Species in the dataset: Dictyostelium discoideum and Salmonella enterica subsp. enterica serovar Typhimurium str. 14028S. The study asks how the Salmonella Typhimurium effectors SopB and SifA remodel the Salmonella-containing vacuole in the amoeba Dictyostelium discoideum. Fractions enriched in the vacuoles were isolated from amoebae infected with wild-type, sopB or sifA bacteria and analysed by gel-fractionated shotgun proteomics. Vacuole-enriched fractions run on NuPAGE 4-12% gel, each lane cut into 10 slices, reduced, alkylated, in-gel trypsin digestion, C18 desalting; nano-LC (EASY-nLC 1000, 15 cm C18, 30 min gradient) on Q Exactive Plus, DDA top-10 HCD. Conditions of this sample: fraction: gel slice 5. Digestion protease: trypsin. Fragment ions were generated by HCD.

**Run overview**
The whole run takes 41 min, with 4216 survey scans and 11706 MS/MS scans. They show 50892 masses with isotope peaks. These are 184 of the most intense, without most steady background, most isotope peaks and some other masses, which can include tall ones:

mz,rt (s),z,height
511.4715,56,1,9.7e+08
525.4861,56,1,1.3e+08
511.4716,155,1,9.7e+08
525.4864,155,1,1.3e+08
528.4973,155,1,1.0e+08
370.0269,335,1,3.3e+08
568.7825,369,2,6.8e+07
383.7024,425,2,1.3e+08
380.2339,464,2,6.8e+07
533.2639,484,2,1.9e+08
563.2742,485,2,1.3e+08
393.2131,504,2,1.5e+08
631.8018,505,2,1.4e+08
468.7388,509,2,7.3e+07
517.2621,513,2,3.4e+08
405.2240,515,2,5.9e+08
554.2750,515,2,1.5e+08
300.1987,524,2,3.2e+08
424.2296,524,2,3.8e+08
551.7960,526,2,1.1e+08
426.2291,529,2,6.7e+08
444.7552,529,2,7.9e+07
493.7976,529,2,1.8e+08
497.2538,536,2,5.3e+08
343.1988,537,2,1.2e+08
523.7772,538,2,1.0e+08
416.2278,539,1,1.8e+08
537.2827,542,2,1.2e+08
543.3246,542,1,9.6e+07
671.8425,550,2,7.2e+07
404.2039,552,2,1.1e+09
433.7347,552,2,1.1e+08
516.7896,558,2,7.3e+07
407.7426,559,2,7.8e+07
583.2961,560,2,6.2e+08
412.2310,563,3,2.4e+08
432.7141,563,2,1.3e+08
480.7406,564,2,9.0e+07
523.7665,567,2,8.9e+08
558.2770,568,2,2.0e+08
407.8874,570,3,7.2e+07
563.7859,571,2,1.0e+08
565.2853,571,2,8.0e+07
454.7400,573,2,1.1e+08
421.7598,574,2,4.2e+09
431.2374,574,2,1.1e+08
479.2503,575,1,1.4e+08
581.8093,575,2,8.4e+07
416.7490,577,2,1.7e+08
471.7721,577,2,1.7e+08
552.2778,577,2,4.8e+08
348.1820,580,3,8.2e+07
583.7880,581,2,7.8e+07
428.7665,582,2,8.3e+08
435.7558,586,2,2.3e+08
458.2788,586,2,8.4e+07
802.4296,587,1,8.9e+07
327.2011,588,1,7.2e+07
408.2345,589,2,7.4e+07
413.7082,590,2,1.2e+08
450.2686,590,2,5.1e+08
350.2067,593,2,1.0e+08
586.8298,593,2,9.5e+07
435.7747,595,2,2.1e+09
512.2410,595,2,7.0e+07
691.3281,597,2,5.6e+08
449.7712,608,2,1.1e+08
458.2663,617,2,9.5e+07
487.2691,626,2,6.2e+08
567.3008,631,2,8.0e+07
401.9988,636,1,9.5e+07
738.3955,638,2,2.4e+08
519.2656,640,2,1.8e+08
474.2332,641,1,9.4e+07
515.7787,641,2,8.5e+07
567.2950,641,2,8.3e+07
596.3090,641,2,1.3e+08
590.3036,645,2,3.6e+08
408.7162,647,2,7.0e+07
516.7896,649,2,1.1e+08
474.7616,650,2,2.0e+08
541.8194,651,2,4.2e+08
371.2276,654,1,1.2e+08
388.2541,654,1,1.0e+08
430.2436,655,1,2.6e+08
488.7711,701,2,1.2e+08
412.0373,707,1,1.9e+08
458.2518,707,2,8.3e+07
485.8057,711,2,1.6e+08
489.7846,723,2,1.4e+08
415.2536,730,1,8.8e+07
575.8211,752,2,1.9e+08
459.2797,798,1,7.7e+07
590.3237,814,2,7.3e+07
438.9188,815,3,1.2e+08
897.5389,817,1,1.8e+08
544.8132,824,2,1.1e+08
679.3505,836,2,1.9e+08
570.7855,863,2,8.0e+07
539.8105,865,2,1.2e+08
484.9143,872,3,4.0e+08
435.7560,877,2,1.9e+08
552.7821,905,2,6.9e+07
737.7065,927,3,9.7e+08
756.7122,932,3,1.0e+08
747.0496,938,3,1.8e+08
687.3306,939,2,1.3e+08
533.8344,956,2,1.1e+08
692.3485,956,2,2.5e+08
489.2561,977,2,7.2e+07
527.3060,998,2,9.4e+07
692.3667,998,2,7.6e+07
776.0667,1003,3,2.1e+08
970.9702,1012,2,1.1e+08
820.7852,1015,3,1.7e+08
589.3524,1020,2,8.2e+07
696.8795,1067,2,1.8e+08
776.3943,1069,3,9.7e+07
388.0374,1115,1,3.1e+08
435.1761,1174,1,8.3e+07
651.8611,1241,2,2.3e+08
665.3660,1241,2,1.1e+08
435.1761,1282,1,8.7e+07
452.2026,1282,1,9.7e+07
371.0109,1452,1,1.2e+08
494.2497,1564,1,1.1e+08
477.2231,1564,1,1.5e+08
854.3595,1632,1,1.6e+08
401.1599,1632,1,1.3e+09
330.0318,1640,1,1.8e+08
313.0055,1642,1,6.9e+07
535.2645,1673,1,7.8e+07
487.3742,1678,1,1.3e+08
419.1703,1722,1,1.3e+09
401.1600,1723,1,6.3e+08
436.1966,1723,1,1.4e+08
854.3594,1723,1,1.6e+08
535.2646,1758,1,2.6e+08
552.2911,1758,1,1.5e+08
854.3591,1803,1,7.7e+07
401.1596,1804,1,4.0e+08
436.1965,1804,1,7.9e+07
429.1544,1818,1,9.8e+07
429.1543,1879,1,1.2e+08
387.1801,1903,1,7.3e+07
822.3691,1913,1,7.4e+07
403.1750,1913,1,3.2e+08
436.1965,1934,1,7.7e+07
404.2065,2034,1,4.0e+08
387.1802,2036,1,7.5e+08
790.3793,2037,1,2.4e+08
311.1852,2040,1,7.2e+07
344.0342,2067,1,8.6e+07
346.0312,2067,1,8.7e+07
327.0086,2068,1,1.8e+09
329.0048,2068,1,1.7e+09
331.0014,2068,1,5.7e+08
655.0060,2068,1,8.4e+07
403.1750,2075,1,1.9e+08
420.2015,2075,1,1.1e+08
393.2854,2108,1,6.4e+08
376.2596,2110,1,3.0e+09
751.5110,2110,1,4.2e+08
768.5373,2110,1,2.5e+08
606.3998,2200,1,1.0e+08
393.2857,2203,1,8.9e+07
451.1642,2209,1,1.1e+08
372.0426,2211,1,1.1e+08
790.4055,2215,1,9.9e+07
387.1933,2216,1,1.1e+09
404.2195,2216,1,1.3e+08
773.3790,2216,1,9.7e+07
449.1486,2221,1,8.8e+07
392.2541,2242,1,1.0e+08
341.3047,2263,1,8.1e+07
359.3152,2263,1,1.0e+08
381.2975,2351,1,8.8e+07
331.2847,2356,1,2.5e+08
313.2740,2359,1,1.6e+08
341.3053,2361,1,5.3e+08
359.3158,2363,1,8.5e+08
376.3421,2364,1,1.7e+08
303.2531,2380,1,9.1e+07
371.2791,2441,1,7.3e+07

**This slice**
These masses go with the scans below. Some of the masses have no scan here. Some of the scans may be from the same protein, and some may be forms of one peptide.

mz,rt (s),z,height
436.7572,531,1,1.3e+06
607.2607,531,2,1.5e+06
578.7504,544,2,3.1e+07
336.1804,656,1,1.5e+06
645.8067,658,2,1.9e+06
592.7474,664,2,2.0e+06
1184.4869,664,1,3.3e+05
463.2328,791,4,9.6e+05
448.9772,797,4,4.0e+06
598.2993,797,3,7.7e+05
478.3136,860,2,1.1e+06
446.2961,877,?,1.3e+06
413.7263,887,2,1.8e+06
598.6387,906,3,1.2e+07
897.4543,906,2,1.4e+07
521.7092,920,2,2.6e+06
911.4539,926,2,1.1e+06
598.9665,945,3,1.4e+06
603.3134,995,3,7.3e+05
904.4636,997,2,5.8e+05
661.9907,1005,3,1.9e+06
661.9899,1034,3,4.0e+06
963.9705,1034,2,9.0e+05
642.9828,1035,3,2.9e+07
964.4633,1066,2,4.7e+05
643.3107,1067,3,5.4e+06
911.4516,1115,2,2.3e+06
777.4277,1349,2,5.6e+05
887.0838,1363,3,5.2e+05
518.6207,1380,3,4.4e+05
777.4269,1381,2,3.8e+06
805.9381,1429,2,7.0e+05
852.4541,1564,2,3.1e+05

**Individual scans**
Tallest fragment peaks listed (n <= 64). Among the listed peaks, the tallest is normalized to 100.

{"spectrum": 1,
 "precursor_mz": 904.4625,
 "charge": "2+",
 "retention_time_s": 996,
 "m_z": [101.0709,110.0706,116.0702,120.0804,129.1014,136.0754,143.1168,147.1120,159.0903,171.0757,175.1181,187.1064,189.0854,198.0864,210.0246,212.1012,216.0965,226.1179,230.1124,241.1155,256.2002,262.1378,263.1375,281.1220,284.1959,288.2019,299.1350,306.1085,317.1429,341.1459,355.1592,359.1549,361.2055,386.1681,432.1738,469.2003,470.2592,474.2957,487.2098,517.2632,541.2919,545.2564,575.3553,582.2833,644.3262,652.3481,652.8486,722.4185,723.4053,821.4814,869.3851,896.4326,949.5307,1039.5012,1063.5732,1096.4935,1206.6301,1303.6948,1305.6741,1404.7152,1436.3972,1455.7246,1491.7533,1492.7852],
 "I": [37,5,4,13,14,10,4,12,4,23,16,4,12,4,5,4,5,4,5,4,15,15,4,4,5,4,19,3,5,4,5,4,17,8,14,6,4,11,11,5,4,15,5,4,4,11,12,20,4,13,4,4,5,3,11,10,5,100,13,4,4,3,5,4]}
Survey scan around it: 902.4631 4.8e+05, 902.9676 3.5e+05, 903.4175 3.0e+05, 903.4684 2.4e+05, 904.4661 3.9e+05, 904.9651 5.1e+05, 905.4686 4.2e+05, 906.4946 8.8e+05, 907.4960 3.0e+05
Ion assignments: 175.12 y1 +R | 288.20 y2 +L | 474.30 y4 +SV | 575.36 y5 +T | 722.42 y6 +F | 821.48 y7 +V | 949.53 y8 +Q | 1063.57 y9 +N | 1206.63 y10 +E(+14.02) | 1303.69 y11 +P | 652.35 y11^2 | 1404.72 y12 +T | 1491.75 y13 +S | 189.09 b2 +ST | 317.14 b3 +Q | 171.08 b2-H2O | 299.14 b3-H2O | 386.17 b4-H2O | 487.21 b5-H2O | 187.11 int. SV | 198.09 int. QS-H2O | 212.10 int. TQ-H2O | 216.10 int. QS | 230.11 int. TQ | 241.12 int. PE(+14.02) | 355.16 int. PE(+14.02)N | 582.28 int. PE(+14.02)NQV | 101.07 imm(Q) | 120.08 imm(F) | 652.85 y11^2 iso1
Ranked matches:
1) STQSTPE(+14.02)NQVFTSVLR	very likely
Protein: Lysosomal alpha-mannosidase (manA, P34098)

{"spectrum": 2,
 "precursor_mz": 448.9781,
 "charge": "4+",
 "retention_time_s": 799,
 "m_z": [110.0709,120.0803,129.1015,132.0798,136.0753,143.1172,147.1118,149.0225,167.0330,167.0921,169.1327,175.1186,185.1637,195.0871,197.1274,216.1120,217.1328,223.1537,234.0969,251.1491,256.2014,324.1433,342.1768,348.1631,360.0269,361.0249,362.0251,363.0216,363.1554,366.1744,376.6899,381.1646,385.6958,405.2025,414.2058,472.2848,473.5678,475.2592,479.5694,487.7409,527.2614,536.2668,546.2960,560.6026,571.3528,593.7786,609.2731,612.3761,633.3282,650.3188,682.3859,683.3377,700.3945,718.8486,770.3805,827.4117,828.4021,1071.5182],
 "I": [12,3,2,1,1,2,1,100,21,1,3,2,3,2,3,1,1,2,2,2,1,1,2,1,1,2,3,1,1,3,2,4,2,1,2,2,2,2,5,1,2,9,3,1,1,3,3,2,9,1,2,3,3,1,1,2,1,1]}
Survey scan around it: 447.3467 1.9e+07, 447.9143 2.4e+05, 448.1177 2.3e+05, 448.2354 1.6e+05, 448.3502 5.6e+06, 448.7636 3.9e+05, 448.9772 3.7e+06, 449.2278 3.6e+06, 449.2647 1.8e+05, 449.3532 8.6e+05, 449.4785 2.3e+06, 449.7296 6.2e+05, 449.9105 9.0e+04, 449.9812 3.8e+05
Ion assignments: 175.12 y1 +R | 475.26 y4 +TQA | 546.30 y5 +A | 633.33 y6 +S | 770.38 y7 +H | 385.70 y7^2 | 827.41 y8 +G | 414.21 y8^2 | 487.74 y9^2 +F | 1071.52 y10 +P | 536.27 y10^2 | 593.78 y11^2 +D | 650.32 y12^2 +I | 718.85 y13^2 +H | 479.57 y13^3 | 560.60 y15^3 +GW | 376.69 y7-H2O^2 | 405.20 y8-H2O^2 | 527.26 y10-H2O^2 | 143.12 a2 | 366.17 int. HID | 381.16 int. GWH | 110.07 imm(H) | 120.08 imm(F)
Ranked matches:
1) IGWHIDPFGHSATQAR	near certain
Protein: Lysosomal alpha-mannosidase (manA, P34098)

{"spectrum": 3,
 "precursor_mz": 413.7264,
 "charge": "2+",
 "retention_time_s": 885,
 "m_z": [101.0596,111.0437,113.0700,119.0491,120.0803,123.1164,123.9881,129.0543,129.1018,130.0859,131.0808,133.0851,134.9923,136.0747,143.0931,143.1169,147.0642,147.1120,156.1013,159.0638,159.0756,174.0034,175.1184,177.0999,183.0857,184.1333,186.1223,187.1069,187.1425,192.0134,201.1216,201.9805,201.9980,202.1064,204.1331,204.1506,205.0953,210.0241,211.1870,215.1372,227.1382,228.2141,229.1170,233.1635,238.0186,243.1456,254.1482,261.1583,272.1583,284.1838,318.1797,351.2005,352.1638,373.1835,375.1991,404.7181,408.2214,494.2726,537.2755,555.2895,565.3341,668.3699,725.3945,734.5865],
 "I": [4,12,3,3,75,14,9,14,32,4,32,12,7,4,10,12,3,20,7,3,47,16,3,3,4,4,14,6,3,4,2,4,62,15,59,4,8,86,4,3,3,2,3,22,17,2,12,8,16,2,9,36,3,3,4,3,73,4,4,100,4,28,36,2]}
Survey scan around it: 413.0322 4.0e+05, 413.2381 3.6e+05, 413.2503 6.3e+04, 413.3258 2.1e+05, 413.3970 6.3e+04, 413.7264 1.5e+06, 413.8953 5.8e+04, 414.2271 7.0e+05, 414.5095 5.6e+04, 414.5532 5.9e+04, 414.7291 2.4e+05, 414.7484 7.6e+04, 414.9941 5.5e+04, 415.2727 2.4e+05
Ion assignments: 147.11 y1 +K | 204.13 y2 +G | 351.20 y3 +F | 408.22 y4 +G | 555.29 y5 +F | 668.37 y6 +L | 725.39 y7 +G | 159.08 b2 +TG | 272.16 b3 +L | 129.10 y1-H2O | 130.09 y1-NH3 | 186.12 y2-H2O | 187.11 y2-NH3 | 254.15 b3-H2O | 131.08 a2 | 404.72 precursor-H2O^2 | 177.10 int. FG-CO | 205.10 int. FG | 233.16 int. LF-CO | 261.16 int. LF | 318.18 int. GLF | 352.16 int. FGF | 375.20 int. GLFG | 120.08 imm(F)
Ranked matches:
1) TGLFGFGK	near certain
Protein: Armadillo repeat-containing domain-containing protein (DDB_G0275739, Q552Y0)

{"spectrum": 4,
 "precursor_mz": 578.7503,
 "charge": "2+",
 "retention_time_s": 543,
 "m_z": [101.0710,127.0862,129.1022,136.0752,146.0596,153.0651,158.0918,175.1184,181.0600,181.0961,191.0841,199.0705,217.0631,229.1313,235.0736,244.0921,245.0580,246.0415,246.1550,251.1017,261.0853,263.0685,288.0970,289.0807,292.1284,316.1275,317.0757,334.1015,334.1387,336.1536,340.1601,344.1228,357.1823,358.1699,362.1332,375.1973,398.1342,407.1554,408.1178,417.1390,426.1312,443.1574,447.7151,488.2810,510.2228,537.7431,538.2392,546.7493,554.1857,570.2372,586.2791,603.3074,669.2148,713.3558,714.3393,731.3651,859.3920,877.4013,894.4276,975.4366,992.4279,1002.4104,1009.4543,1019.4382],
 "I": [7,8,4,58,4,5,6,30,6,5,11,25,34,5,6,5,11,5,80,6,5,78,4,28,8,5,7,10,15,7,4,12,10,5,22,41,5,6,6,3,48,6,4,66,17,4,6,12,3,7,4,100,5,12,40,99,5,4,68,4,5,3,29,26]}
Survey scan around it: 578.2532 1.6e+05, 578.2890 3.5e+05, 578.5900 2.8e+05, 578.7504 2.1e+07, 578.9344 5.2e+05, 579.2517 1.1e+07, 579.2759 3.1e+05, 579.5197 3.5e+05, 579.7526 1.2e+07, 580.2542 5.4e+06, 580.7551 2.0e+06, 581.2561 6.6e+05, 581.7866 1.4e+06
Ion assignments: 175.12 y1 +R | 246.16 y2 +A | 375.20 y3 +E | 488.28 y4 +I | 603.31 y5 +D | 731.37 y6 +Q | 894.43 y7 +Y | 447.72 y7^2 | 1009.45 y8 +D | 263.07 b2 +M(+15.99)D | 426.13 b3 +Y | 554.19 b4 +Q | 669.21 b5 +D | 158.09 y1-NH3 | 229.13 y2-NH3 | 357.18 y3-H2O | 358.17 y3-NH3 | 586.28 y5-NH3 | 713.36 y6-H2O | 714.34 y6-NH3 | 877.40 y7-NH3 | 992.43 y8-NH3 | 199.07 b2-CH4SO | 245.06 b2-H2O | 362.13 b3-CH4SO | 408.12 b3-H2O | 235.07 a2 | 398.13 a3 | 546.75 precursor-CH4SO^2 | 570.24 precursor-NH3^2 | 244.09 int. QD | 292.13 int. YQ | 407.16 int. DYQ | 101.07 imm(Q) | 136.08 imm(Y)
Ranked matches:
1) M(+15.99)DYQDIEAR	near certain
Protein: Lysosomal alpha-mannosidase (manA, P34098)

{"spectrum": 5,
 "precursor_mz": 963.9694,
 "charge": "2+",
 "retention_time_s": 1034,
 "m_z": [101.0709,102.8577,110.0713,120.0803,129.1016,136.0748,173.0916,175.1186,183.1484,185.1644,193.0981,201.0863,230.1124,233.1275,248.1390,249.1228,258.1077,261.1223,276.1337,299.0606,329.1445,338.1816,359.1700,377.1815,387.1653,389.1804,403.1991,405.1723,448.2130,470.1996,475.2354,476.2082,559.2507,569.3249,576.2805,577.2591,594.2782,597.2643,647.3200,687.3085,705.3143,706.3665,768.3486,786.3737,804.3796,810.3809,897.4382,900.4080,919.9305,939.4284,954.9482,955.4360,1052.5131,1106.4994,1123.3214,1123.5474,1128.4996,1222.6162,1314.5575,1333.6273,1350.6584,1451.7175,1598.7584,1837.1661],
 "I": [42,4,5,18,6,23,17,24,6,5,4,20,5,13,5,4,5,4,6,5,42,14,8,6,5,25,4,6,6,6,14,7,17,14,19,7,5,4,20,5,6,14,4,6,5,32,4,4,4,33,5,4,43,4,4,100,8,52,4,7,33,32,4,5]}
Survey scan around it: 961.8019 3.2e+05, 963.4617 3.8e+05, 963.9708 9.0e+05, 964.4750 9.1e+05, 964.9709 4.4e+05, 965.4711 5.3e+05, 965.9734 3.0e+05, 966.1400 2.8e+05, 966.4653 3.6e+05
Ion assignments: 175.12 y1 +R | 338.18 y2 +Y | 475.24 y3 +H | 576.28 y4 +T | 647.32 y5 +A | 810.38 y6 +Y | 939.43 y7 +E | 1052.51 y8 +L | 1123.55 y9 +A | 1222.62 y10 +V | 1350.66 y11 +Q | 1451.72 y12 +T | 1598.76 y13 +F | 201.09 b2 +AE | 329.14 b3 +Q | 476.21 b4 +F | 577.26 b5 +T | 705.31 b6 +Q | 804.38 b7 +V | 1106.50 y9-NH3 | 919.93 y15-NH3^2 | 559.25 b5-H2O | 687.31 b6-H2O | 786.37 b7-H2O | 1333.63 b12-H2O | 173.09 a2 | 448.21 a4 | 954.95 precursor-H2O^2 | 955.44 precursor-NH3^2 | 230.11 int. TQ | 248.14 int. QF-CO | 249.12 int. FT | 258.11 int. EQ | 276.13 int. QF | 359.17 int. QFT-H2O | 377.18 int. QFT | 387.17 int. EQF-H2O | 405.17 int. EQF | 101.07 imm(Q) | 110.07 imm(H) | 120.08 imm(F) | 136.07 imm(Y)
Ranked matches:
1) AEQFTQVALEYATHYR	near certain
Protein: Lysosomal alpha-mannosidase (manA, P34098)

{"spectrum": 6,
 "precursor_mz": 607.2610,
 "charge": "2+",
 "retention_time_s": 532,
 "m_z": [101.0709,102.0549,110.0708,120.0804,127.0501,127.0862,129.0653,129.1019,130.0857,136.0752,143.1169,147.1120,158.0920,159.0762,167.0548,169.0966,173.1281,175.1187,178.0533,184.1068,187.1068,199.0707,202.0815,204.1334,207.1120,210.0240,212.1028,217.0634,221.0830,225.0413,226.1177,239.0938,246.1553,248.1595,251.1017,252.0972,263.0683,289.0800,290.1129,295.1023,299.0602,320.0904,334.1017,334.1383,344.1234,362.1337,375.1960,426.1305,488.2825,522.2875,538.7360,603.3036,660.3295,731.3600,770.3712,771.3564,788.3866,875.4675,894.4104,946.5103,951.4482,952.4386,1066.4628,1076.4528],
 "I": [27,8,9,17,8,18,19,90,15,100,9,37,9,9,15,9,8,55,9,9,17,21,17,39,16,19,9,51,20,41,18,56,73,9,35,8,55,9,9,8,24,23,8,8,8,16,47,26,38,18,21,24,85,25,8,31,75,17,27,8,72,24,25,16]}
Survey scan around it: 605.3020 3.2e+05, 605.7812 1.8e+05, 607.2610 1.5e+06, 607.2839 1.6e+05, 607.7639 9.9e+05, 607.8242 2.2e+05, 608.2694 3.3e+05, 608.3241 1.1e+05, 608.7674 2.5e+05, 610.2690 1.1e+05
Relative to scan 4, this peptide measures about 57.02 Da heavier. Shared peaks include that scan's b2, b3, y1, y2, y3 and y4. Moved by the same mass: that scan's y5 to 660.33, y6 to 788.39, y7 to 951.45.
Ion assignments: 175.12 y1 +R | 246.16 y2 +A | 375.20 y3 +E | 488.28 y4 +I | 660.33 y5 +D(+57.02) | 788.39 y6 +Q | 951.45 y7 +Y | 263.07 b2 +M(+15.99)D | 426.13 b3 +Y | 158.09 y1-NH3 | 770.37 y6-H2O | 771.36 y6-NH3 | 199.07 b2-CH4SO | 362.13 b3-CH4SO | 101.07 imm(Q) | 102.05 imm(E) | 136.08 imm(Y)
Ranked matches:
1) M(+15.99)DYQD(+57.02)IEAR	likely
Protein: Lysosomal alpha-mannosidase (manA, P34098), if the peptide is right

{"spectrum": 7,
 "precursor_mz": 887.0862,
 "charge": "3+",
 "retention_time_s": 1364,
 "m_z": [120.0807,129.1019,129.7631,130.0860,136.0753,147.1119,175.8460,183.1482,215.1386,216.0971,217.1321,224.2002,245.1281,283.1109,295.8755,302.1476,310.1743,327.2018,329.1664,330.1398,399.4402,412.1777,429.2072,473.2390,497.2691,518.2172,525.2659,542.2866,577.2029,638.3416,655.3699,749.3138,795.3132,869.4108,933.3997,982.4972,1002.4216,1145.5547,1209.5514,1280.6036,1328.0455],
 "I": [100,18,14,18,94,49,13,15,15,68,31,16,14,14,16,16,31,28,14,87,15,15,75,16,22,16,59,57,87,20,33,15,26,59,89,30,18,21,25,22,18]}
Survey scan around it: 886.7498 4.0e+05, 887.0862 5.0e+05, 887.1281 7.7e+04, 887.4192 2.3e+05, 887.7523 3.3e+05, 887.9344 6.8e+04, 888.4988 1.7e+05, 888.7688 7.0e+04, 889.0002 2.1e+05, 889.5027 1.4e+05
Ion assignments: 147.11 y1 +K | 310.17 y2 +Y | 473.24 y3 +Y | 933.40 y7 | 1209.55 y9 +YL | 1280.60 y10 +A | 1002.42 y16^2 | 216.10 b2 +TN | 330.14 b3 +N | 429.21 b4 +V | 542.29 b5 +L | 655.37 b6 +I | 129.10 y1-H2O | 130.09 y1-NH3 | 869.41 y7-CH4SO | 982.50 y8-CH4SO | 1145.55 y9-CH4SO | 412.18 b4-NH3 | 525.27 b5-NH3 | 638.34 b6-NH3 | 302.15 a3 | 217.13 int. PF-CO | 245.13 int. PF | 327.20 int. NVL | 577.20 int. PFGC(+57.02)D | 120.08 imm(F) | 136.08 imm(Y)
Ranked matches:
1) TNNVLIPFGC(+57.02)DFAYLNAQM(+15.99)YYK via the M+1 peak	near certain
Protein: Lysosomal alpha-mannosidase (manA, P34098)

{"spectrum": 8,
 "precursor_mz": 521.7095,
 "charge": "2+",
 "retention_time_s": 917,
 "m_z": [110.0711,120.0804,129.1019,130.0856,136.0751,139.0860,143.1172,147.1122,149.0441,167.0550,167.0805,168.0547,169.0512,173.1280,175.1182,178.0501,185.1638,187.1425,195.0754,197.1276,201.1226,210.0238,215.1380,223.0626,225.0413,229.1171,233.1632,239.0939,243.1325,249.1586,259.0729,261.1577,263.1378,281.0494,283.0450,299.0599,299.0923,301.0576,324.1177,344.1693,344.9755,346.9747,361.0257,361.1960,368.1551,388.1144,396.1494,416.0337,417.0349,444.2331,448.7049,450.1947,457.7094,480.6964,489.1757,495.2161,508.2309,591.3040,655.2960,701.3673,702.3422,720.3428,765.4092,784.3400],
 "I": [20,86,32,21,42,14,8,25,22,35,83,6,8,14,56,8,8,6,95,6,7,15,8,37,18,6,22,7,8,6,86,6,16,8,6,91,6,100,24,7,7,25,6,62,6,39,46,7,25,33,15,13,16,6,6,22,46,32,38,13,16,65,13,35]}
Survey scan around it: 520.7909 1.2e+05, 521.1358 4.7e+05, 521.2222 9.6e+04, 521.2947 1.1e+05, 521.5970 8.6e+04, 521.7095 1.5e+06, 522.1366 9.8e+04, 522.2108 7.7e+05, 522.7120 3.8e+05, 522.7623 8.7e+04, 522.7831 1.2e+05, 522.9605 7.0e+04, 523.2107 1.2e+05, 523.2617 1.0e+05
Ion assignments: 175.12 y1 +R | 361.20 y2 +W | 508.23 y3 +M(+15.99) | 655.30 y4 +F | 784.34 y5 +E | 259.07 b2 +(-17.03)-QM(+15.99) | 388.11 b3 +E | 344.17 y2-NH3 | 444.23 y3-CH4SO | 591.30 y4-CH4SO | 720.34 y5-CH4SO | 195.08 b2-CH4SO | 324.12 b3-CH4SO | 120.08 imm(F)
Ranked matches:
1) (-17.03)-QM(+15.99)EFM(+15.99)WR	near certain
Protein: Lysosomal alpha-mannosidase (manA, P34098)

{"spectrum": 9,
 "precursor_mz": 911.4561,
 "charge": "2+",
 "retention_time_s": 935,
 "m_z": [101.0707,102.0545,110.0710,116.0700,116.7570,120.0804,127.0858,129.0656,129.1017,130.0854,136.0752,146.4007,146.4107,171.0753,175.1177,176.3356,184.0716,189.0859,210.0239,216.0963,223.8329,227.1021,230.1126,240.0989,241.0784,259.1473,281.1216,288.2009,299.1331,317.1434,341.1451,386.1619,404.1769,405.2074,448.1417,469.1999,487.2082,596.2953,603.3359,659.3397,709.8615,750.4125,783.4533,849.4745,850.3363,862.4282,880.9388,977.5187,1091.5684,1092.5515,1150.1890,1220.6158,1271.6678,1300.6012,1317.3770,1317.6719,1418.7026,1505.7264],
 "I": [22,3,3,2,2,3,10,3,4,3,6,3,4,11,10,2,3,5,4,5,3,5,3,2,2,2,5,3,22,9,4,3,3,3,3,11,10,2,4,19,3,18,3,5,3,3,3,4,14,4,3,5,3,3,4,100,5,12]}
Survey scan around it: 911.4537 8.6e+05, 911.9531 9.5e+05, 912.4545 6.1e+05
Compared with scan 1, this peptide measures about 13.99 Da heavier. Recurring here: that scan's b2, b3, y1 and y2. Moved by the same mass, divided by the ion's charge: that scan's y10 to 1220.62, y11 to 1317.67, y11^2 to 659.34, y12 to 1418.70.
Ion assignments: 175.12 y1 +R | 288.20 y2 +L | 603.34 y5 +TS(+27.99)V | 750.41 y6 +F | 849.47 y7 +V | 1091.57 y9 +NQ | 1220.62 y10 +E | 1317.67 y11 +P | 659.34 y11^2 | 1418.70 y12 +T | 709.86 y12^2 | 189.09 b2 +ST | 317.14 b3 +Q | 404.18 b4 +S | 171.08 b2-H2O | 299.13 b3-H2O | 386.16 b4-H2O | 487.21 b5-H2O | 216.10 int. QS | 227.10 int. PE | 230.11 int. TQ | 341.15 int. PEN | 469.20 int. PENQ | 101.07 imm(Q) | 102.05 imm(E) | 120.08 imm(F)
Ranked matches:
1) STQSTPENQVFTS(+27.99)VLR	toss-up
2) STQSTPENQVFT(+27.99)SVLR	long shot
Protein: Lysosomal alpha-mannosidase (manA, P34098)

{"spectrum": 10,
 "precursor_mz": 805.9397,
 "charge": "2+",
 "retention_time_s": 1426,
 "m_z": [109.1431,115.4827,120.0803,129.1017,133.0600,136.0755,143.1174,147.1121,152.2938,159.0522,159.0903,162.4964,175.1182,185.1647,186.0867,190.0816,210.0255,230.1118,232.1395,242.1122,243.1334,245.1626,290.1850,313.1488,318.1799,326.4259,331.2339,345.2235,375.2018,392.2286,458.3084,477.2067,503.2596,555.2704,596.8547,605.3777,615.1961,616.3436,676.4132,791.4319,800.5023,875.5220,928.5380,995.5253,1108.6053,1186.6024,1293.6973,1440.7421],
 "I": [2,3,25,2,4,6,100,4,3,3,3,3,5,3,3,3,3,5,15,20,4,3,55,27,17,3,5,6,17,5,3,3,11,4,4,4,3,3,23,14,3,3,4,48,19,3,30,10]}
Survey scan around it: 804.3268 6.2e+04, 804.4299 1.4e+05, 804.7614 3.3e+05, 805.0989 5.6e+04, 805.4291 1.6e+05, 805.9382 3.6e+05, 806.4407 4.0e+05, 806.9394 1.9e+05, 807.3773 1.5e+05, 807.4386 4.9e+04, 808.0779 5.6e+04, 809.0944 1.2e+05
Ion assignments: 175.12 y1 +R | 232.14 y2 +G | 345.22 y3 +I | 458.31 y4 +I | 605.38 y5 +F | 676.41 y6 +A | 791.43 y7 +D | 995.53 y9 +GF | 1108.61 y10 +L | 1293.70 y12 +GQ | 1440.74 y13 +F | 318.18 b2 +(+57.02)-IF | 375.20 b3 +G | 503.26 b4 +Q | 616.34 b5 +L | 143.12 a1 | 290.19 a2 | 186.09 int. GQ | 120.08 imm(F)
Ranked matches:
1) (+57.02)-IFGQLGFDAFIIGR	very likely
Protein: Lysosomal alpha-mannosidase (manA, P34098)

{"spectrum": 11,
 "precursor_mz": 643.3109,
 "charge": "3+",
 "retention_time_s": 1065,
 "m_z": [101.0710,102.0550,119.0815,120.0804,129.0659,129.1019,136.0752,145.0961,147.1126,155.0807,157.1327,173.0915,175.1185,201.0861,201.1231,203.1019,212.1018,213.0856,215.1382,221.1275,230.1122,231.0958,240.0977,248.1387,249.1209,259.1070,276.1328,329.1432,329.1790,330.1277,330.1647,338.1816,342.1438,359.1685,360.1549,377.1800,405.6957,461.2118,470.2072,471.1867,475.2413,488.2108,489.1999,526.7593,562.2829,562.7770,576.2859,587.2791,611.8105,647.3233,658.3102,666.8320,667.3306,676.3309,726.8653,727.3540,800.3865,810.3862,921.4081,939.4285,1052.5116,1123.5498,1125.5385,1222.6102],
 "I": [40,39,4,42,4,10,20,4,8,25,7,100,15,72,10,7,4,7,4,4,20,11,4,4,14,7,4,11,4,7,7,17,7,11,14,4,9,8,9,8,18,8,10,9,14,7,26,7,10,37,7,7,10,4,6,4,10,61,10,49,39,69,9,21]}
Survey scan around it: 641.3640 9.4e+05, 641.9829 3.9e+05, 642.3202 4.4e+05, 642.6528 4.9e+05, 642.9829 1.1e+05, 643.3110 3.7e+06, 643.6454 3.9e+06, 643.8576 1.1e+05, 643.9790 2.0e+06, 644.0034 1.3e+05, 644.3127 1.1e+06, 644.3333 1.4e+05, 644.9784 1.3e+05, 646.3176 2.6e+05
Against scan 5, this peptide measures about 0.99 Da heavier. Shared peaks include that scan's y3, y4, y5, y6, y7, y8, y9 and y10.
Ion assignments: 175.12 y1 +R | 338.18 y2 +Y | 475.24 y3 +H | 576.29 y4 +T | 647.32 y5 +A | 810.39 y6 +Y | 405.70 y6^2 | 939.43 y7 +E | 1052.51 y8 +L | 526.76 y8^2 | 1123.55 y9 +A | 562.28 y9^2 | 1222.61 y10 +V | 611.81 y10^2 | 676.33 y11^2 +Q(+0.98) | 726.87 y12^2 +T | 800.39 y13^2 +F | 201.09 b2 +AE | 329.14 b3 +Q | 921.41 y7-H2O | 461.21 y7-H2O^2 | 667.33 y11-H2O^2 | 173.09 a2 | 203.10 int. TQ(+0.98)-CO | 213.09 int. TQ(+0.98)-H2O | 221.13 int. FT-CO | 231.10 int. TQ(+0.98) | 248.14 int. QF-CO | 249.12 int. FT | 276.13 int. QF | 330.16 int. TQ(+0.98)V | 359.17 int. QFT-H2O | 377.18 int. QFT | 101.07 imm(Q) | 102.06 imm(E) | 120.08 imm(F) | 136.08 imm(Y)
Ranked matches:
1) AEQFTQ(+0.98)VALEYATHYR	near certain
Protein: Lysosomal alpha-mannosidase (manA, P34098)

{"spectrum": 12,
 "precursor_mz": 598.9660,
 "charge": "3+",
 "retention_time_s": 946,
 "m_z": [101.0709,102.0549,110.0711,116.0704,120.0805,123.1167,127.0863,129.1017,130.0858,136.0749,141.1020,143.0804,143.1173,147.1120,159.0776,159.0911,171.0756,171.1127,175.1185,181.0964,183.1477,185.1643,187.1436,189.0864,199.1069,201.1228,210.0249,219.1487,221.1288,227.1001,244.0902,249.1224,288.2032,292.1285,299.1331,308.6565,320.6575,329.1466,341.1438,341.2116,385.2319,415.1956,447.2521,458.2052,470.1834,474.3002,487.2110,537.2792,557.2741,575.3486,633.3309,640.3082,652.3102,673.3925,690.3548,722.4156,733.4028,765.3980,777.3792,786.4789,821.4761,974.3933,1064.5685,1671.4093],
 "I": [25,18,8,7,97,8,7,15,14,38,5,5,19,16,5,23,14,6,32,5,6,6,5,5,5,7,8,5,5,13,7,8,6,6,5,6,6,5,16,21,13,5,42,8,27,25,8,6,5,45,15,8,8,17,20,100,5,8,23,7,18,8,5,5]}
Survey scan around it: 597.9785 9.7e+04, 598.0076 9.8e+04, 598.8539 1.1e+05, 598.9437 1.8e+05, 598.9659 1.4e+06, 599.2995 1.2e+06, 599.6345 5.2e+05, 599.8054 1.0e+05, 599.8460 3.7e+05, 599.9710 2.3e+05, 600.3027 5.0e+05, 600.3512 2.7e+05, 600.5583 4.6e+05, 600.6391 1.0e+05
Against scan 1, this peptide measures about 13.03 Da lighter. Recurring here: that scan's b2, y1, y2, y4, y5, y6 and y7.
Ion assignments: 175.12 y1 +R | 288.20 y2 +L | 474.30 y4 +SV | 575.35 y5 +T | 722.42 y6 +F | 821.48 y7 +V | 1064.57 y9 +NQ(+0.98) | 189.09 b2 +ST | 974.39 b9 | 171.08 b2-H2O | 299.13 b3-H2O | 487.21 b5-H2O | 341.14 int. PEN | 470.18 int. PENQ(+0.98) | 101.07 imm(Q) | 102.05 imm(E) | 120.08 imm(F)
Ranked matches:
1) STQSTPENQ(+0.98)VFTSVLR	toss-up
2) STQSTPEN(+0.98)QVFTSVLR	toss-up
Protein: Lysosomal alpha-mannosidase (manA, P34098)

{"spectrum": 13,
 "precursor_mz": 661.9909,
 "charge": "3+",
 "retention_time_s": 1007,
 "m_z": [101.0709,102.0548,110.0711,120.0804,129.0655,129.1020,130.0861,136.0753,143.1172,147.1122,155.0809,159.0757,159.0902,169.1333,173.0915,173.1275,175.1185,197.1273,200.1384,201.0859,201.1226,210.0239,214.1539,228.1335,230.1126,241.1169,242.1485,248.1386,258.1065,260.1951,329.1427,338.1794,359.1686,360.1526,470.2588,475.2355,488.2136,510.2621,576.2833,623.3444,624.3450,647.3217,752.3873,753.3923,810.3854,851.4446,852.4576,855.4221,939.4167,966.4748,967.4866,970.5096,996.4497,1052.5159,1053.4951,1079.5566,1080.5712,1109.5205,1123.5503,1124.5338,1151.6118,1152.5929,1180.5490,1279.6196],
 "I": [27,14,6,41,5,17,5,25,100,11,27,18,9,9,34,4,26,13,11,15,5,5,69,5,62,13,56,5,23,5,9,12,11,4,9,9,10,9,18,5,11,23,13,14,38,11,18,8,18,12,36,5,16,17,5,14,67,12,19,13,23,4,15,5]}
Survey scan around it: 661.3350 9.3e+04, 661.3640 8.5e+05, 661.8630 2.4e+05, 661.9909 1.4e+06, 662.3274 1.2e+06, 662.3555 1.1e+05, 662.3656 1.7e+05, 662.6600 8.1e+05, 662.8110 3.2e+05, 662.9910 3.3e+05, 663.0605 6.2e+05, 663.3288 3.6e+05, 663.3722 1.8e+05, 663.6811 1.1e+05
Against scan 5, the neutral mass is about 57.03 Da heavier. Shared peaks include scan 5's b2, b3, y1, y2, y3, y4, y5 and y6. Shifted by that mass: that scan's y7 to 996.45, y8 to 1109.52, y9 to 1180.55, y10 to 1279.62.
Ion assignments: 175.12 y1 +R | 338.18 y2 +Y | 475.24 y3 +H | 576.28 y4 +T | 647.32 y5 +A | 810.39 y6 +Y | 996.45 y7 +E(+57.02) | 1109.52 y8 +L | 1180.55 y9 +A | 1279.62 y10 +V | 201.09 b2 +AE | 329.14 b3 +Q | 970.51 b9-H2O | 173.09 a2 | 470.26 int. VALE(+57.02) | 101.07 imm(Q) | 102.05 imm(E) | 110.07 imm(H) | 120.08 imm(F) | 136.08 imm(Y)
Ranked matches:
1) AEQFTQVALE(+57.02)YATHYR	likely
Protein: Lysosomal alpha-mannosidase (manA, P34098), if the peptide is right

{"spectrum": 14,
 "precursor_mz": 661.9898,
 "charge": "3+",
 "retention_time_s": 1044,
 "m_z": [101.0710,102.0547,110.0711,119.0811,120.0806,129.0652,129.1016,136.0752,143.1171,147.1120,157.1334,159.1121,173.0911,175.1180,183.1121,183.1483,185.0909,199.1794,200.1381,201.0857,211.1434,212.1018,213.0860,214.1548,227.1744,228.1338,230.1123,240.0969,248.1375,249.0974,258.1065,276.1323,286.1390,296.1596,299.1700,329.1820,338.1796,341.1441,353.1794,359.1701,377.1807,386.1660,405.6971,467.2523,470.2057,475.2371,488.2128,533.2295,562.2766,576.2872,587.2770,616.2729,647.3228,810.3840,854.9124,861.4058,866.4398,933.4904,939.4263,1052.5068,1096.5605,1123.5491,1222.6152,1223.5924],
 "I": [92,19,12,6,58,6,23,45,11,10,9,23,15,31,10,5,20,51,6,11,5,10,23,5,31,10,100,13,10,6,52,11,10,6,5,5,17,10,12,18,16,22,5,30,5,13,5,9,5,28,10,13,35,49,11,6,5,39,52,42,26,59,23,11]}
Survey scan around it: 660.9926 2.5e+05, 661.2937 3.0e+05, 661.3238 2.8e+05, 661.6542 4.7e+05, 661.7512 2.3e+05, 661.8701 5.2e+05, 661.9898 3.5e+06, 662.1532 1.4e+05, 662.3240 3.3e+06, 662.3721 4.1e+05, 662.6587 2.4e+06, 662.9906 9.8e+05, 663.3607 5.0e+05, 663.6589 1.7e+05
Compared with scan 5, this peptide measures about 57.02 Da heavier. Recurring here: that scan's y3, y4, y5, y6, y7, y8, y9 and y10. Shifted by that mass: that scan's b2 to 258.11, b3 to 386.17, b4 to 533.23, b7 to 861.41.
Ion assignments: 175.12 y1 +R | 338.18 y2 +Y | 475.24 y3 +H | 576.29 y4 +T | 647.32 y5 +A | 810.38 y6 +Y | 405.70 y6^2 | 939.43 y7 +E | 1052.51 y8 +L | 1123.55 y9 +A | 562.28 y9^2 | 1222.62 y10 +V | 129.07 b1 +(+57.02)-A | 258.11 b2 +E | 386.17 b3 +Q | 533.23 b4 +F | 861.41 b7 +TQV | 854.91 y14-H2O^2 | 240.10 b2-H2O | 616.27 b5-H2O | 101.07 a1 | 230.11 a2 | 173.09 int. AT | 200.14 int. QV-CO | 228.13 int. QV | 248.14 int. QF-CO | 276.13 int. QF | 299.17 int. QVA | 329.18 int. TQV | 359.17 int. QFT-H2O | 377.18 int. QFT | 102.05 imm(E) | 110.07 imm(H) | 120.08 imm(F) | 136.08 imm(Y)
Ranked matches:
1) (+57.02)-AEQFTQVALEYATHYR	toss-up
2) AE(+57.02)QFTQVALEYATHYR	long shot
Protein: Lysosomal alpha-mannosidase (manA, P34098)

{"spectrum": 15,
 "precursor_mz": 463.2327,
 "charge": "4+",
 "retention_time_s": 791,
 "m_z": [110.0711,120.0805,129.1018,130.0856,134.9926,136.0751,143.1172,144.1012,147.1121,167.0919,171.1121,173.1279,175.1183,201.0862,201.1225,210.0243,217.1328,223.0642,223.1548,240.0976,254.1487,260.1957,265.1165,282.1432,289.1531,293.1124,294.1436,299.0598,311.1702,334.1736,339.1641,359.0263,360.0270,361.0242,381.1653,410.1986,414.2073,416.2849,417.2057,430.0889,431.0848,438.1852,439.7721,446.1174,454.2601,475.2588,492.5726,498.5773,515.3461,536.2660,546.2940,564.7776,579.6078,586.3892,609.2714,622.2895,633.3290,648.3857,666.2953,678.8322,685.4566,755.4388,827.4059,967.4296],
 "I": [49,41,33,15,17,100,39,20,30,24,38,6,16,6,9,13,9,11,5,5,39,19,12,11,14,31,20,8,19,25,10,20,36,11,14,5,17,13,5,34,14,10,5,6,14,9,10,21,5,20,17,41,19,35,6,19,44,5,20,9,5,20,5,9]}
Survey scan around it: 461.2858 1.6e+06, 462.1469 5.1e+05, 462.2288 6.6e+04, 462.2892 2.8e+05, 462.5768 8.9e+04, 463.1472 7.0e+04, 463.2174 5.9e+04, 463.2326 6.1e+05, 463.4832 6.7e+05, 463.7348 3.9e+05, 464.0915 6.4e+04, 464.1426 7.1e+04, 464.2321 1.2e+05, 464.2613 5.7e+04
Ion assignments: 175.12 y1 +R | 475.26 y4 +TQA | 546.29 y5 +A | 633.33 y6 +S | 827.41 y7 +H(+57.02) | 414.21 y7^2 | 564.78 y10^2 +PFG | 622.29 y11^2 +D | 678.83 y12^2 +I | 498.58 y13^3 +H | 579.61 y15^3 +GW | 171.11 b2 +IG | 143.12 a2 | 381.17 int. GWH | 110.07 imm(H) | 120.08 imm(F)
Ranked matches:
1) IGWHIDPFGH(+57.02)SATQAR	long shot
2) IGWHID(+57.02)PFGHSATQAR	long shot
Protein: Lysosomal alpha-mannosidase (manA, P34098), if the peptide is right

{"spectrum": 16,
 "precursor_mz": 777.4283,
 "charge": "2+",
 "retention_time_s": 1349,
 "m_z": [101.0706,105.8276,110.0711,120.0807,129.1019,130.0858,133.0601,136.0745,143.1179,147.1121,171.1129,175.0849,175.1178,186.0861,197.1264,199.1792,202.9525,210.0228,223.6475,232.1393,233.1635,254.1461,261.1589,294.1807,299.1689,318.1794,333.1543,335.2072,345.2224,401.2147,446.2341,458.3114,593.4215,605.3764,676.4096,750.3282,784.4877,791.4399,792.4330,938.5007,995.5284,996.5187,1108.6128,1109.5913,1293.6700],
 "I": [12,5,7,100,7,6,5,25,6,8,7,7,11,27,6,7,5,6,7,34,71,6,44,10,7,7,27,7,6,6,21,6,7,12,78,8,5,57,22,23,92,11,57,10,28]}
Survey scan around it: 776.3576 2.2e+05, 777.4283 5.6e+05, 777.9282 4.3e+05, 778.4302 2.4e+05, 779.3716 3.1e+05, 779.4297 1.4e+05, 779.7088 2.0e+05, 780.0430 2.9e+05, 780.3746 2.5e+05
Against scan 10, this peptide measures about 57.02 Da lighter. Recurring here: that scan's y3, y4, y5, y6, y7, y9, y10 and y12. Shifted by that mass: that scan's b2 to 261.16, b3 to 318.18, b4 to 446.23.
Ion assignments: 175.12 y1 +R | 232.14 y2 +G | 345.22 y3 +I | 458.31 y4 +I | 605.38 y5 +F | 676.41 y6 +A | 791.44 y7 +D | 938.50 y8 +F | 995.53 y9 +G | 1108.61 y10 +L | 1293.67 y12 +GQ | 261.16 b2 +IF | 318.18 b3 +G | 446.23 b4 +Q | 233.16 a2 | 143.12 int. LG-CO | 171.11 int. LG | 186.09 int. GQ | 299.17 int. GQL | 333.15 int. FGQ | 101.07 imm(Q) | 120.08 imm(F)
Ranked matches:
1) IFGQLGFDAFIIGR	near certain
Protein: Lysosomal alpha-mannosidase (manA, P34098)

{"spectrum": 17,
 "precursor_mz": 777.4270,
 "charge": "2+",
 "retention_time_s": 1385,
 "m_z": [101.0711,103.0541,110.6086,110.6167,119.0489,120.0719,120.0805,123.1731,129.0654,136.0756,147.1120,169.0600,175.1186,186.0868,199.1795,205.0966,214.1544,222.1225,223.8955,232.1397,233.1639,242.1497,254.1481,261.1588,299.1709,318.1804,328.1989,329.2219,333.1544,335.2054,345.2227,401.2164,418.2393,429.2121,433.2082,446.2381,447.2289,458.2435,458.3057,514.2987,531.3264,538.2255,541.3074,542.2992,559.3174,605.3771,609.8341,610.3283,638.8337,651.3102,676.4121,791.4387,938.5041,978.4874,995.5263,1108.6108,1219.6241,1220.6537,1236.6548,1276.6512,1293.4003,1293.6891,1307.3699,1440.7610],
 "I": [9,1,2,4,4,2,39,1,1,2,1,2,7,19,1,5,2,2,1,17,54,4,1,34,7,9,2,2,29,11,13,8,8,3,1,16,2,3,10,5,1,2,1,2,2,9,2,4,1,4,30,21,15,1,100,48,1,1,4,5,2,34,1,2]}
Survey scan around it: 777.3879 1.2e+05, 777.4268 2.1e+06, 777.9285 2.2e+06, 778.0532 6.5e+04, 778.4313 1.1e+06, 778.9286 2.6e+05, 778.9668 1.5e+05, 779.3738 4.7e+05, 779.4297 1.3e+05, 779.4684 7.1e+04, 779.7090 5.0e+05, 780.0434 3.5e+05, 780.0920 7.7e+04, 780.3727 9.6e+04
Same precursor as scan 16. The peaks in common include that scan's y4, y5, y6, y7, y8, y9, y10 and y12.
Ion assignments: 175.12 y1 +R | 232.14 y2 +G | 345.22 y3 +I | 458.31 y4 +I | 605.38 y5 +F | 676.41 y6 +A | 791.44 y7 +D | 938.50 y8 +F | 995.53 y9 +G | 1108.61 y10 +L | 1293.69 y12 +GQ | 1440.76 y13 +F | 261.16 b2 +IF | 318.18 b3 +G | 446.24 b4 +Q | 559.32 b5 +L | 328.20 y3-NH3 | 609.83 y11-H2O^2 | 610.33 y11-NH3^2 | 638.83 y12-NH3^2 | 429.21 b4-NH3 | 541.31 b5-H2O | 542.30 b5-NH3 | 233.16 a2 | 531.33 a5 | 186.09 int. GQ | 205.10 int. FG | 214.15 int. QL-CO | 242.15 int. QL | 299.17 int. GQL | 333.15 int. FGQ | 433.21 int. LGFD | 101.07 imm(Q) | 120.08 imm(F)
Ranked matches:
1) IFGQLGFDAFIIGR	near certain
Protein: Lysosomal alpha-mannosidase (manA, P34098)

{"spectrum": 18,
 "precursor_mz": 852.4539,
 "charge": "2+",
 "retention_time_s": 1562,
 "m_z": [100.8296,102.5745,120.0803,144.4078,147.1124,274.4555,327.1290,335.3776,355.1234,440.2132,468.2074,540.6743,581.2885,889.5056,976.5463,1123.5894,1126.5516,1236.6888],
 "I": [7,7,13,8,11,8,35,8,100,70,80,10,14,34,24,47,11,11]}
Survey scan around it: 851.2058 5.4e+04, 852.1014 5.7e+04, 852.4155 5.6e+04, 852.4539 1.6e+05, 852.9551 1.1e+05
Ion assignments: 147.11 y1 +K | 889.51 y8 | 976.55 y9 +S | 1236.69 y11 +LF | 355.12 b4 | 468.21 b5 +I | 581.29 b6 +L | 327.13 a4 | 440.21 a5 | 120.08 imm(F)
Ranked matches:
1) (-17.03)-QGDAILFSPNSLFAIK	very likely
Protein: Armadillo repeat-containing domain-containing protein (DDB_G0275739, Q552Y0)

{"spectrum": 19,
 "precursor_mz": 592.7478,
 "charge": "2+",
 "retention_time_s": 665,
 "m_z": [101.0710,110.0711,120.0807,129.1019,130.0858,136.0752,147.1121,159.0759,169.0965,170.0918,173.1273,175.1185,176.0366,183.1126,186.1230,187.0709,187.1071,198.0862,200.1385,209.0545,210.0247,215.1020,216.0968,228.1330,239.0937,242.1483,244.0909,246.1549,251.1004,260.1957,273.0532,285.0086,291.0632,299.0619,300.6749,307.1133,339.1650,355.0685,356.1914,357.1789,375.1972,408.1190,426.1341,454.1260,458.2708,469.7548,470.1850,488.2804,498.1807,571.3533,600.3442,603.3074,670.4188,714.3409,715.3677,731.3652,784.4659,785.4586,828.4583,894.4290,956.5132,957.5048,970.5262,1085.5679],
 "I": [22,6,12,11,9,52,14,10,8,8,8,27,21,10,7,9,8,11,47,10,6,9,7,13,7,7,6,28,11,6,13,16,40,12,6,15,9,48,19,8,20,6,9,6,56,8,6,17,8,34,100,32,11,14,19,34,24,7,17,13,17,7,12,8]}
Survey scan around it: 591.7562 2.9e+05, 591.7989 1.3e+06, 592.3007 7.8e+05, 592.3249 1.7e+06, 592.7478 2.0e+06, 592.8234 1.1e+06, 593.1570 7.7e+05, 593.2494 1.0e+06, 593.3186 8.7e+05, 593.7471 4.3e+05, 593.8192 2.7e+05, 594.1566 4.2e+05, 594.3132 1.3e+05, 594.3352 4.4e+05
Relative to scan 4, the neutral mass is about 27.99 Da heavier. Recurring here: that scan's y1, y2, y3, y4, y5, y6 and y7. Shifted by that mass: scan 4's b2 to 291.06, b3 to 454.13.
Ion assignments: 175.12 y1 +R | 246.15 y2 +A | 375.20 y3 +E | 488.28 y4 +I | 603.31 y5 +D | 731.37 y6 +Q | 894.43 y7 +Y | 176.04 b1 +(+27.99)-M(+15.99) | 291.06 b2 +D | 454.13 b3 +Y | 714.34 y6-NH3 | 357.18 y6-H2O^2 | 273.05 b2-H2O | 426.13 a3 | 101.07 imm(Q) | 136.08 imm(Y)
Ranked matches:
1) (+27.99)-M(+15.99)DYQDIEAR	very likely
Protein: Lysosomal alpha-mannosidase (manA, P34098)

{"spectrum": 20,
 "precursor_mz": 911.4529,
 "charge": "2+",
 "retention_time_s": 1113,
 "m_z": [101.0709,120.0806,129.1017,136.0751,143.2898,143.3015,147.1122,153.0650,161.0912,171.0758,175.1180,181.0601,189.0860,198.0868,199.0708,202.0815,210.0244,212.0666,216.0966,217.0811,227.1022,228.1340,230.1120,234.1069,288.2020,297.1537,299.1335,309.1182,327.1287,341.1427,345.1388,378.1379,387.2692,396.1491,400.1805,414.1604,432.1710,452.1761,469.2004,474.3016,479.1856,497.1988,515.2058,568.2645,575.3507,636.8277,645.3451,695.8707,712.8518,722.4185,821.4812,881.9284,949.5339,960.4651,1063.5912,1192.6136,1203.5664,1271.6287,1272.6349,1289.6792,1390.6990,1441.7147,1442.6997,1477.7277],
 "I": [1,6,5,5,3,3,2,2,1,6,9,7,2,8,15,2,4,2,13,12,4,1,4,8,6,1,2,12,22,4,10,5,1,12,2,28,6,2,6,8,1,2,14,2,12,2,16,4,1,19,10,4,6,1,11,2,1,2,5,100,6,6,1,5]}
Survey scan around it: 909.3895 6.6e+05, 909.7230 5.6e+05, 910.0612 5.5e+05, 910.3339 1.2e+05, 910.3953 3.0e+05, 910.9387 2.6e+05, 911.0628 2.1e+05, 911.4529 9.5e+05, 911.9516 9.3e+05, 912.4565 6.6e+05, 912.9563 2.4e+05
Compared with scan 1, the neutral mass is about 13.98 Da heavier. Recurring here: that scan's y1, y2, y4, y5, y6, y7, y8 and y9.
Ion assignments: 175.12 y1 +R | 288.20 y2 +L | 387.27 y3 +V | 474.30 y4 +S | 575.35 y5 +T | 722.42 y6 +F | 821.48 y7 +V | 949.53 y8 +Q | 1063.59 y9 +N | 1192.61 y10 +E | 1289.68 y11 +P | 645.35 y11^2 | 695.87 y12^2 +T | 217.08 b2 +(+27.99)-ST | 345.14 b3 +Q | 432.17 b4 +S | 636.83 y11-NH3^2 | 199.07 b2-H2O | 327.13 b3-H2O | 414.16 b4-H2O | 515.21 b5-H2O | 189.09 a2 | 198.09 int. QS-H2O | 216.10 int. QS | 227.10 int. PE | 228.13 int. QV | 230.11 int. TQ | 341.14 int. PEN | 469.20 int. PENQ | 101.07 imm(Q) | 120.08 imm(F)
Ranked matches:
1) (+27.99)-STQSTPENQVFTSVLR	likely
2) S(+27.99)TQSTPENQVFTSVLR	long shot
3) ST(+27.99)QSTPENQVFTSVLR	long shot
Protein: Lysosomal alpha-mannosidase (manA, P34098)

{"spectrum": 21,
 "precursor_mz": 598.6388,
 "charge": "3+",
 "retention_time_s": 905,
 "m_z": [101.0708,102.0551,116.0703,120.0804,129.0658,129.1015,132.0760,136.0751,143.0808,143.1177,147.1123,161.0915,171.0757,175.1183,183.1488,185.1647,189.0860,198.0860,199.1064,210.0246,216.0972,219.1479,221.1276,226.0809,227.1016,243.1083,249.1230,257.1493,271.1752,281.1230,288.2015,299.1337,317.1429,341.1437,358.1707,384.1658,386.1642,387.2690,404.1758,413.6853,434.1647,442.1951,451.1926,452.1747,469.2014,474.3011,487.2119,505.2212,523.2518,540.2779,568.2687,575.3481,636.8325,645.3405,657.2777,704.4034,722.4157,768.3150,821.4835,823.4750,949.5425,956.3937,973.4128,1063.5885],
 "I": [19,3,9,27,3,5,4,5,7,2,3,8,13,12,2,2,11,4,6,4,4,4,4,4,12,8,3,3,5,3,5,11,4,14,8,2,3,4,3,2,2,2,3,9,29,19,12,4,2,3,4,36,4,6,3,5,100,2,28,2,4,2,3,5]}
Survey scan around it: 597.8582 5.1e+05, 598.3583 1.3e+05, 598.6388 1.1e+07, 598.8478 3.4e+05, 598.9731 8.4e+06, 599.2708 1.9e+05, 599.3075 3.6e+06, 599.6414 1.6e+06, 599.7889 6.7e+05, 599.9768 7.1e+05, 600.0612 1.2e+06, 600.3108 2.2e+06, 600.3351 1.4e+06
Relative to scan 1, the neutral mass is about 14.02 Da lighter. Shared peaks include that scan's y1, y2, y4, y5, y6, y7, y8 and y9. Moved by the same mass, divided by the ion's charge: that scan's y11^2 to 645.34.
Ion assignments: 175.12 y1 +R | 288.20 y2 +L | 387.27 y3 +V | 474.30 y4 +S | 575.35 y5 +T | 722.42 y6 +F | 821.48 y7 +V | 949.54 y8 +Q | 1063.59 y9 +N | 645.34 y11^2 +PE | 189.09 b2 +ST | 317.14 b3 +Q | 404.18 b4 +S | 505.22 b5 +T | 973.41 b9 | 271.18 y2-NH3 | 704.40 y6-H2O | 636.83 y11-NH3^2 | 171.08 b2-H2O | 299.13 b3-H2O | 386.16 b4-H2O | 487.21 b5-H2O | 956.39 b9-NH3 | 161.09 a2 | 198.09 int. QS-H2O | 199.11 int. TP | 216.10 int. QS | 221.13 int. FT-CO | 227.10 int. PE | 243.11 int. NQ | 249.12 int. FT | 341.14 int. PEN | 469.20 int. PENQ | 568.27 int. PENQV | 101.07 imm(Q) | 102.06 imm(E) | 120.08 imm(F)
Ranked matches:
1) STQSTPENQVFTSVLR	near certain
Protein: Lysosomal alpha-mannosidase (manA, P34098)

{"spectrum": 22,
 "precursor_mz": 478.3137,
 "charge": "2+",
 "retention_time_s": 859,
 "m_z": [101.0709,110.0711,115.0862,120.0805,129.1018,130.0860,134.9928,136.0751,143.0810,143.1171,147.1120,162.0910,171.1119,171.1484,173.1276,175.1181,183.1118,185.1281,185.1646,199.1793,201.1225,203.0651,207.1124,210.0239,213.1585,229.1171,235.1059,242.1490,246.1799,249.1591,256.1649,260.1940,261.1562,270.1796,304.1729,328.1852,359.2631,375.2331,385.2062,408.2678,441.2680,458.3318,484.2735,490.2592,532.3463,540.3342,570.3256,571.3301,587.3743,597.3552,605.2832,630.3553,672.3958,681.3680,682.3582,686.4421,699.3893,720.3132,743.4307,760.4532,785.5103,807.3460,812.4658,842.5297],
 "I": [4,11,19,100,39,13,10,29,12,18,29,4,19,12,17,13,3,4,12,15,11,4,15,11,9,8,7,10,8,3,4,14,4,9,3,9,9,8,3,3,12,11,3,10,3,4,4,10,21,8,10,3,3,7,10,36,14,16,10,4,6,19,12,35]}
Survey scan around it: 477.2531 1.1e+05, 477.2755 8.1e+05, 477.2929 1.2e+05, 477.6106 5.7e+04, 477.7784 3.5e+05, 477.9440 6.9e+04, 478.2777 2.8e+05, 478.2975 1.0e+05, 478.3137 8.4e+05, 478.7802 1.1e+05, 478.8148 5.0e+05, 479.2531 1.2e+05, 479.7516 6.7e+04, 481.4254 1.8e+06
Ion assignments: 147.11 y1 +K | 246.18 y2 +V | 359.26 y3 +L | 458.33 y4 +V | 587.37 y5 +E | 686.44 y6 +V | 785.51 y7 +V | 842.53 y8 +G | 171.11 b2 +LG | 270.18 b3 +V | 597.36 b6 +VEV | 129.10 y1-H2O | 130.09 y1-NH3 | 143.12 a2 | 256.16 int. GVV | 328.19 int. VVE | 385.21 int. GVVE | 441.27 int. VEVL
Ranked matches:
1) LGVVEVLVK	near certain
Protein: Armadillo repeat-containing domain-containing protein (DDB_G0275739, Q552Y0)

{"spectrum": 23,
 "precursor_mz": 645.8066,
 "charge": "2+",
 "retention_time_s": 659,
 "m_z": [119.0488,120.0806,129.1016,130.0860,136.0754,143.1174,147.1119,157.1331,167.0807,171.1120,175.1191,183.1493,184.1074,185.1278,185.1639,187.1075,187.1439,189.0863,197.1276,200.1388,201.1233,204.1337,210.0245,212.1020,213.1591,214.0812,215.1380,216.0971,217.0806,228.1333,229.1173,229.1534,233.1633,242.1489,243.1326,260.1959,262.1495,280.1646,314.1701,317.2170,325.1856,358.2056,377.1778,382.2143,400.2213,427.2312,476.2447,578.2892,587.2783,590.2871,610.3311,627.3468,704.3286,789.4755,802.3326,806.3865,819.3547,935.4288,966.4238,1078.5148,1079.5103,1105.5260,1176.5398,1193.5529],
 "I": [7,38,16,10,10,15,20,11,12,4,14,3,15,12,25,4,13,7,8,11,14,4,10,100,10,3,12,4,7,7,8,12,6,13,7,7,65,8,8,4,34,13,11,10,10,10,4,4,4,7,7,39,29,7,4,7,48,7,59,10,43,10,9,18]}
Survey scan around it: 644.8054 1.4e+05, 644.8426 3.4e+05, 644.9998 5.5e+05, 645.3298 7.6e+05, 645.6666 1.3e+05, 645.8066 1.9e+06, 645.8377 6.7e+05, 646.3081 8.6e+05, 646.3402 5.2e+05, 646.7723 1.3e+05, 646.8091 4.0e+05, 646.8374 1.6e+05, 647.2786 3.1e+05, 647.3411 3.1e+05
Ion assignments: 175.12 y1 +R | 262.15 y2 +S | 377.18 y3 +D | 476.24 y4 +V | 590.29 y5 +N | 704.33 y6 +N | 819.35 y7 +D | 966.42 y8 +F | 1079.51 y9 +L | 1193.55 y10 +N | 212.10 b2 +PN | 325.19 b3 +L | 587.28 b5 +FD | 802.33 y7-NH3 | 184.11 a2 | 200.14 int. NL-CO | 228.13 int. NL | 120.08 imm(F)
Ranked matches:
1) PNLFDNNVDSR	near certain
Protein: Lysosomal alpha-mannosidase (manA, P34098)

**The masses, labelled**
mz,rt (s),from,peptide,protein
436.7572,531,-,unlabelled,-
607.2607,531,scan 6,M(+15.99)DYQD(+57.02)IEAR (uncertain),"manA, if the peptide is right"
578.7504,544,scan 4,M(+15.99)DYQDIEAR,manA
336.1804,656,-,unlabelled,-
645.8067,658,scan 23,PNLFDNNVDSR,manA
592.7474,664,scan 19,(+27.99)-M(+15.99)DYQDIEAR,manA
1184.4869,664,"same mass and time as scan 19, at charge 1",(+27.99)-M(+15.99)DYQDIEAR,manA
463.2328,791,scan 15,IGWHIDPFGH(+57.02)SATQAR (only a guess),"manA, if the peptide is right"
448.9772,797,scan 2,IGWHIDPFGHSATQAR,manA
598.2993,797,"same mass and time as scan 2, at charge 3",IGWHIDPFGHSATQAR,manA
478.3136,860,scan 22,LGVVEVLVK,Armadillo repeat-containing domain-containing protein (Q552Y0)
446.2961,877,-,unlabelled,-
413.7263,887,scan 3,TGLFGFGK,Armadillo repeat-containing domain-containing protein (Q552Y0)
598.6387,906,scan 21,STQSTPENQVFTSVLR,manA
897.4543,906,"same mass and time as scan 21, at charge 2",STQSTPENQVFTSVLR,manA
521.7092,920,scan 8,(-17.03)-QM(+15.99)EFM(+15.99)WR,manA
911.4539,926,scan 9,STQSTPENQVFTS(+27.99)VLR (site uncertain),manA
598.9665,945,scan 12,STQSTPENQ(+0.98)VFTSVLR (site uncertain),manA
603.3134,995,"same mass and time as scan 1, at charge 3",STQSTPE(+14.02)NQVFTSVLR,manA
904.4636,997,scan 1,STQSTPE(+14.02)NQVFTSVLR,manA
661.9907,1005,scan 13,AEQFTQVALE(+57.02)YATHYR (uncertain),"manA, if the peptide is right"
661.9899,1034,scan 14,(+57.02)-AEQFTQVALEYATHYR (site uncertain),manA
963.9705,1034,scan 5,AEQFTQVALEYATHYR,manA
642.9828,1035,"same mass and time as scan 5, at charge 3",AEQFTQVALEYATHYR,manA
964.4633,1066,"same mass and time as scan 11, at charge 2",AEQFTQ(+0.98)VALEYATHYR,manA
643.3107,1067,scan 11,AEQFTQ(+0.98)VALEYATHYR,manA
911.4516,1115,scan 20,(+27.99)-STQSTPENQVFTSVLR (site uncertain),manA
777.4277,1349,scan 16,IFGQLGFDAFIIGR,manA
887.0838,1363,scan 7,TNNVLIPFGC(+57.02)DFAYLNAQM(+15.99)YYK via the M+1 peak,manA
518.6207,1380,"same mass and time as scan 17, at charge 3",IFGQLGFDAFIIGR,manA
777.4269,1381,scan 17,IFGQLGFDAFIIGR,manA
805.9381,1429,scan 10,(+57.02)-IFGQLGFDAFIIGR,manA
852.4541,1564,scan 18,(-17.03)-QGDAILFSPNSLFAIK,Armadillo repeat-containing domain-containing protein (Q552Y0)

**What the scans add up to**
- Scans 1, 2, 4, 5, 7, 8, 9, 10, 11, 12, 14, 16, 17, 19, 20, 21 and 23: 8 peptides of Lysosomal alpha-mannosidase (manA, P34098). These scans cover residues 168-206, 211-233 and 255-303 of its 1010 residues. Scans 6, 13 and 15 may belong here too.
- Scans 3, 18 and 22: 3 peptides of Armadillo repeat-containing domain-containing protein (DDB_G0275739, Q552Y0). These scans cover residues 172-180, 468-475 and 495-510 of its 548 residues.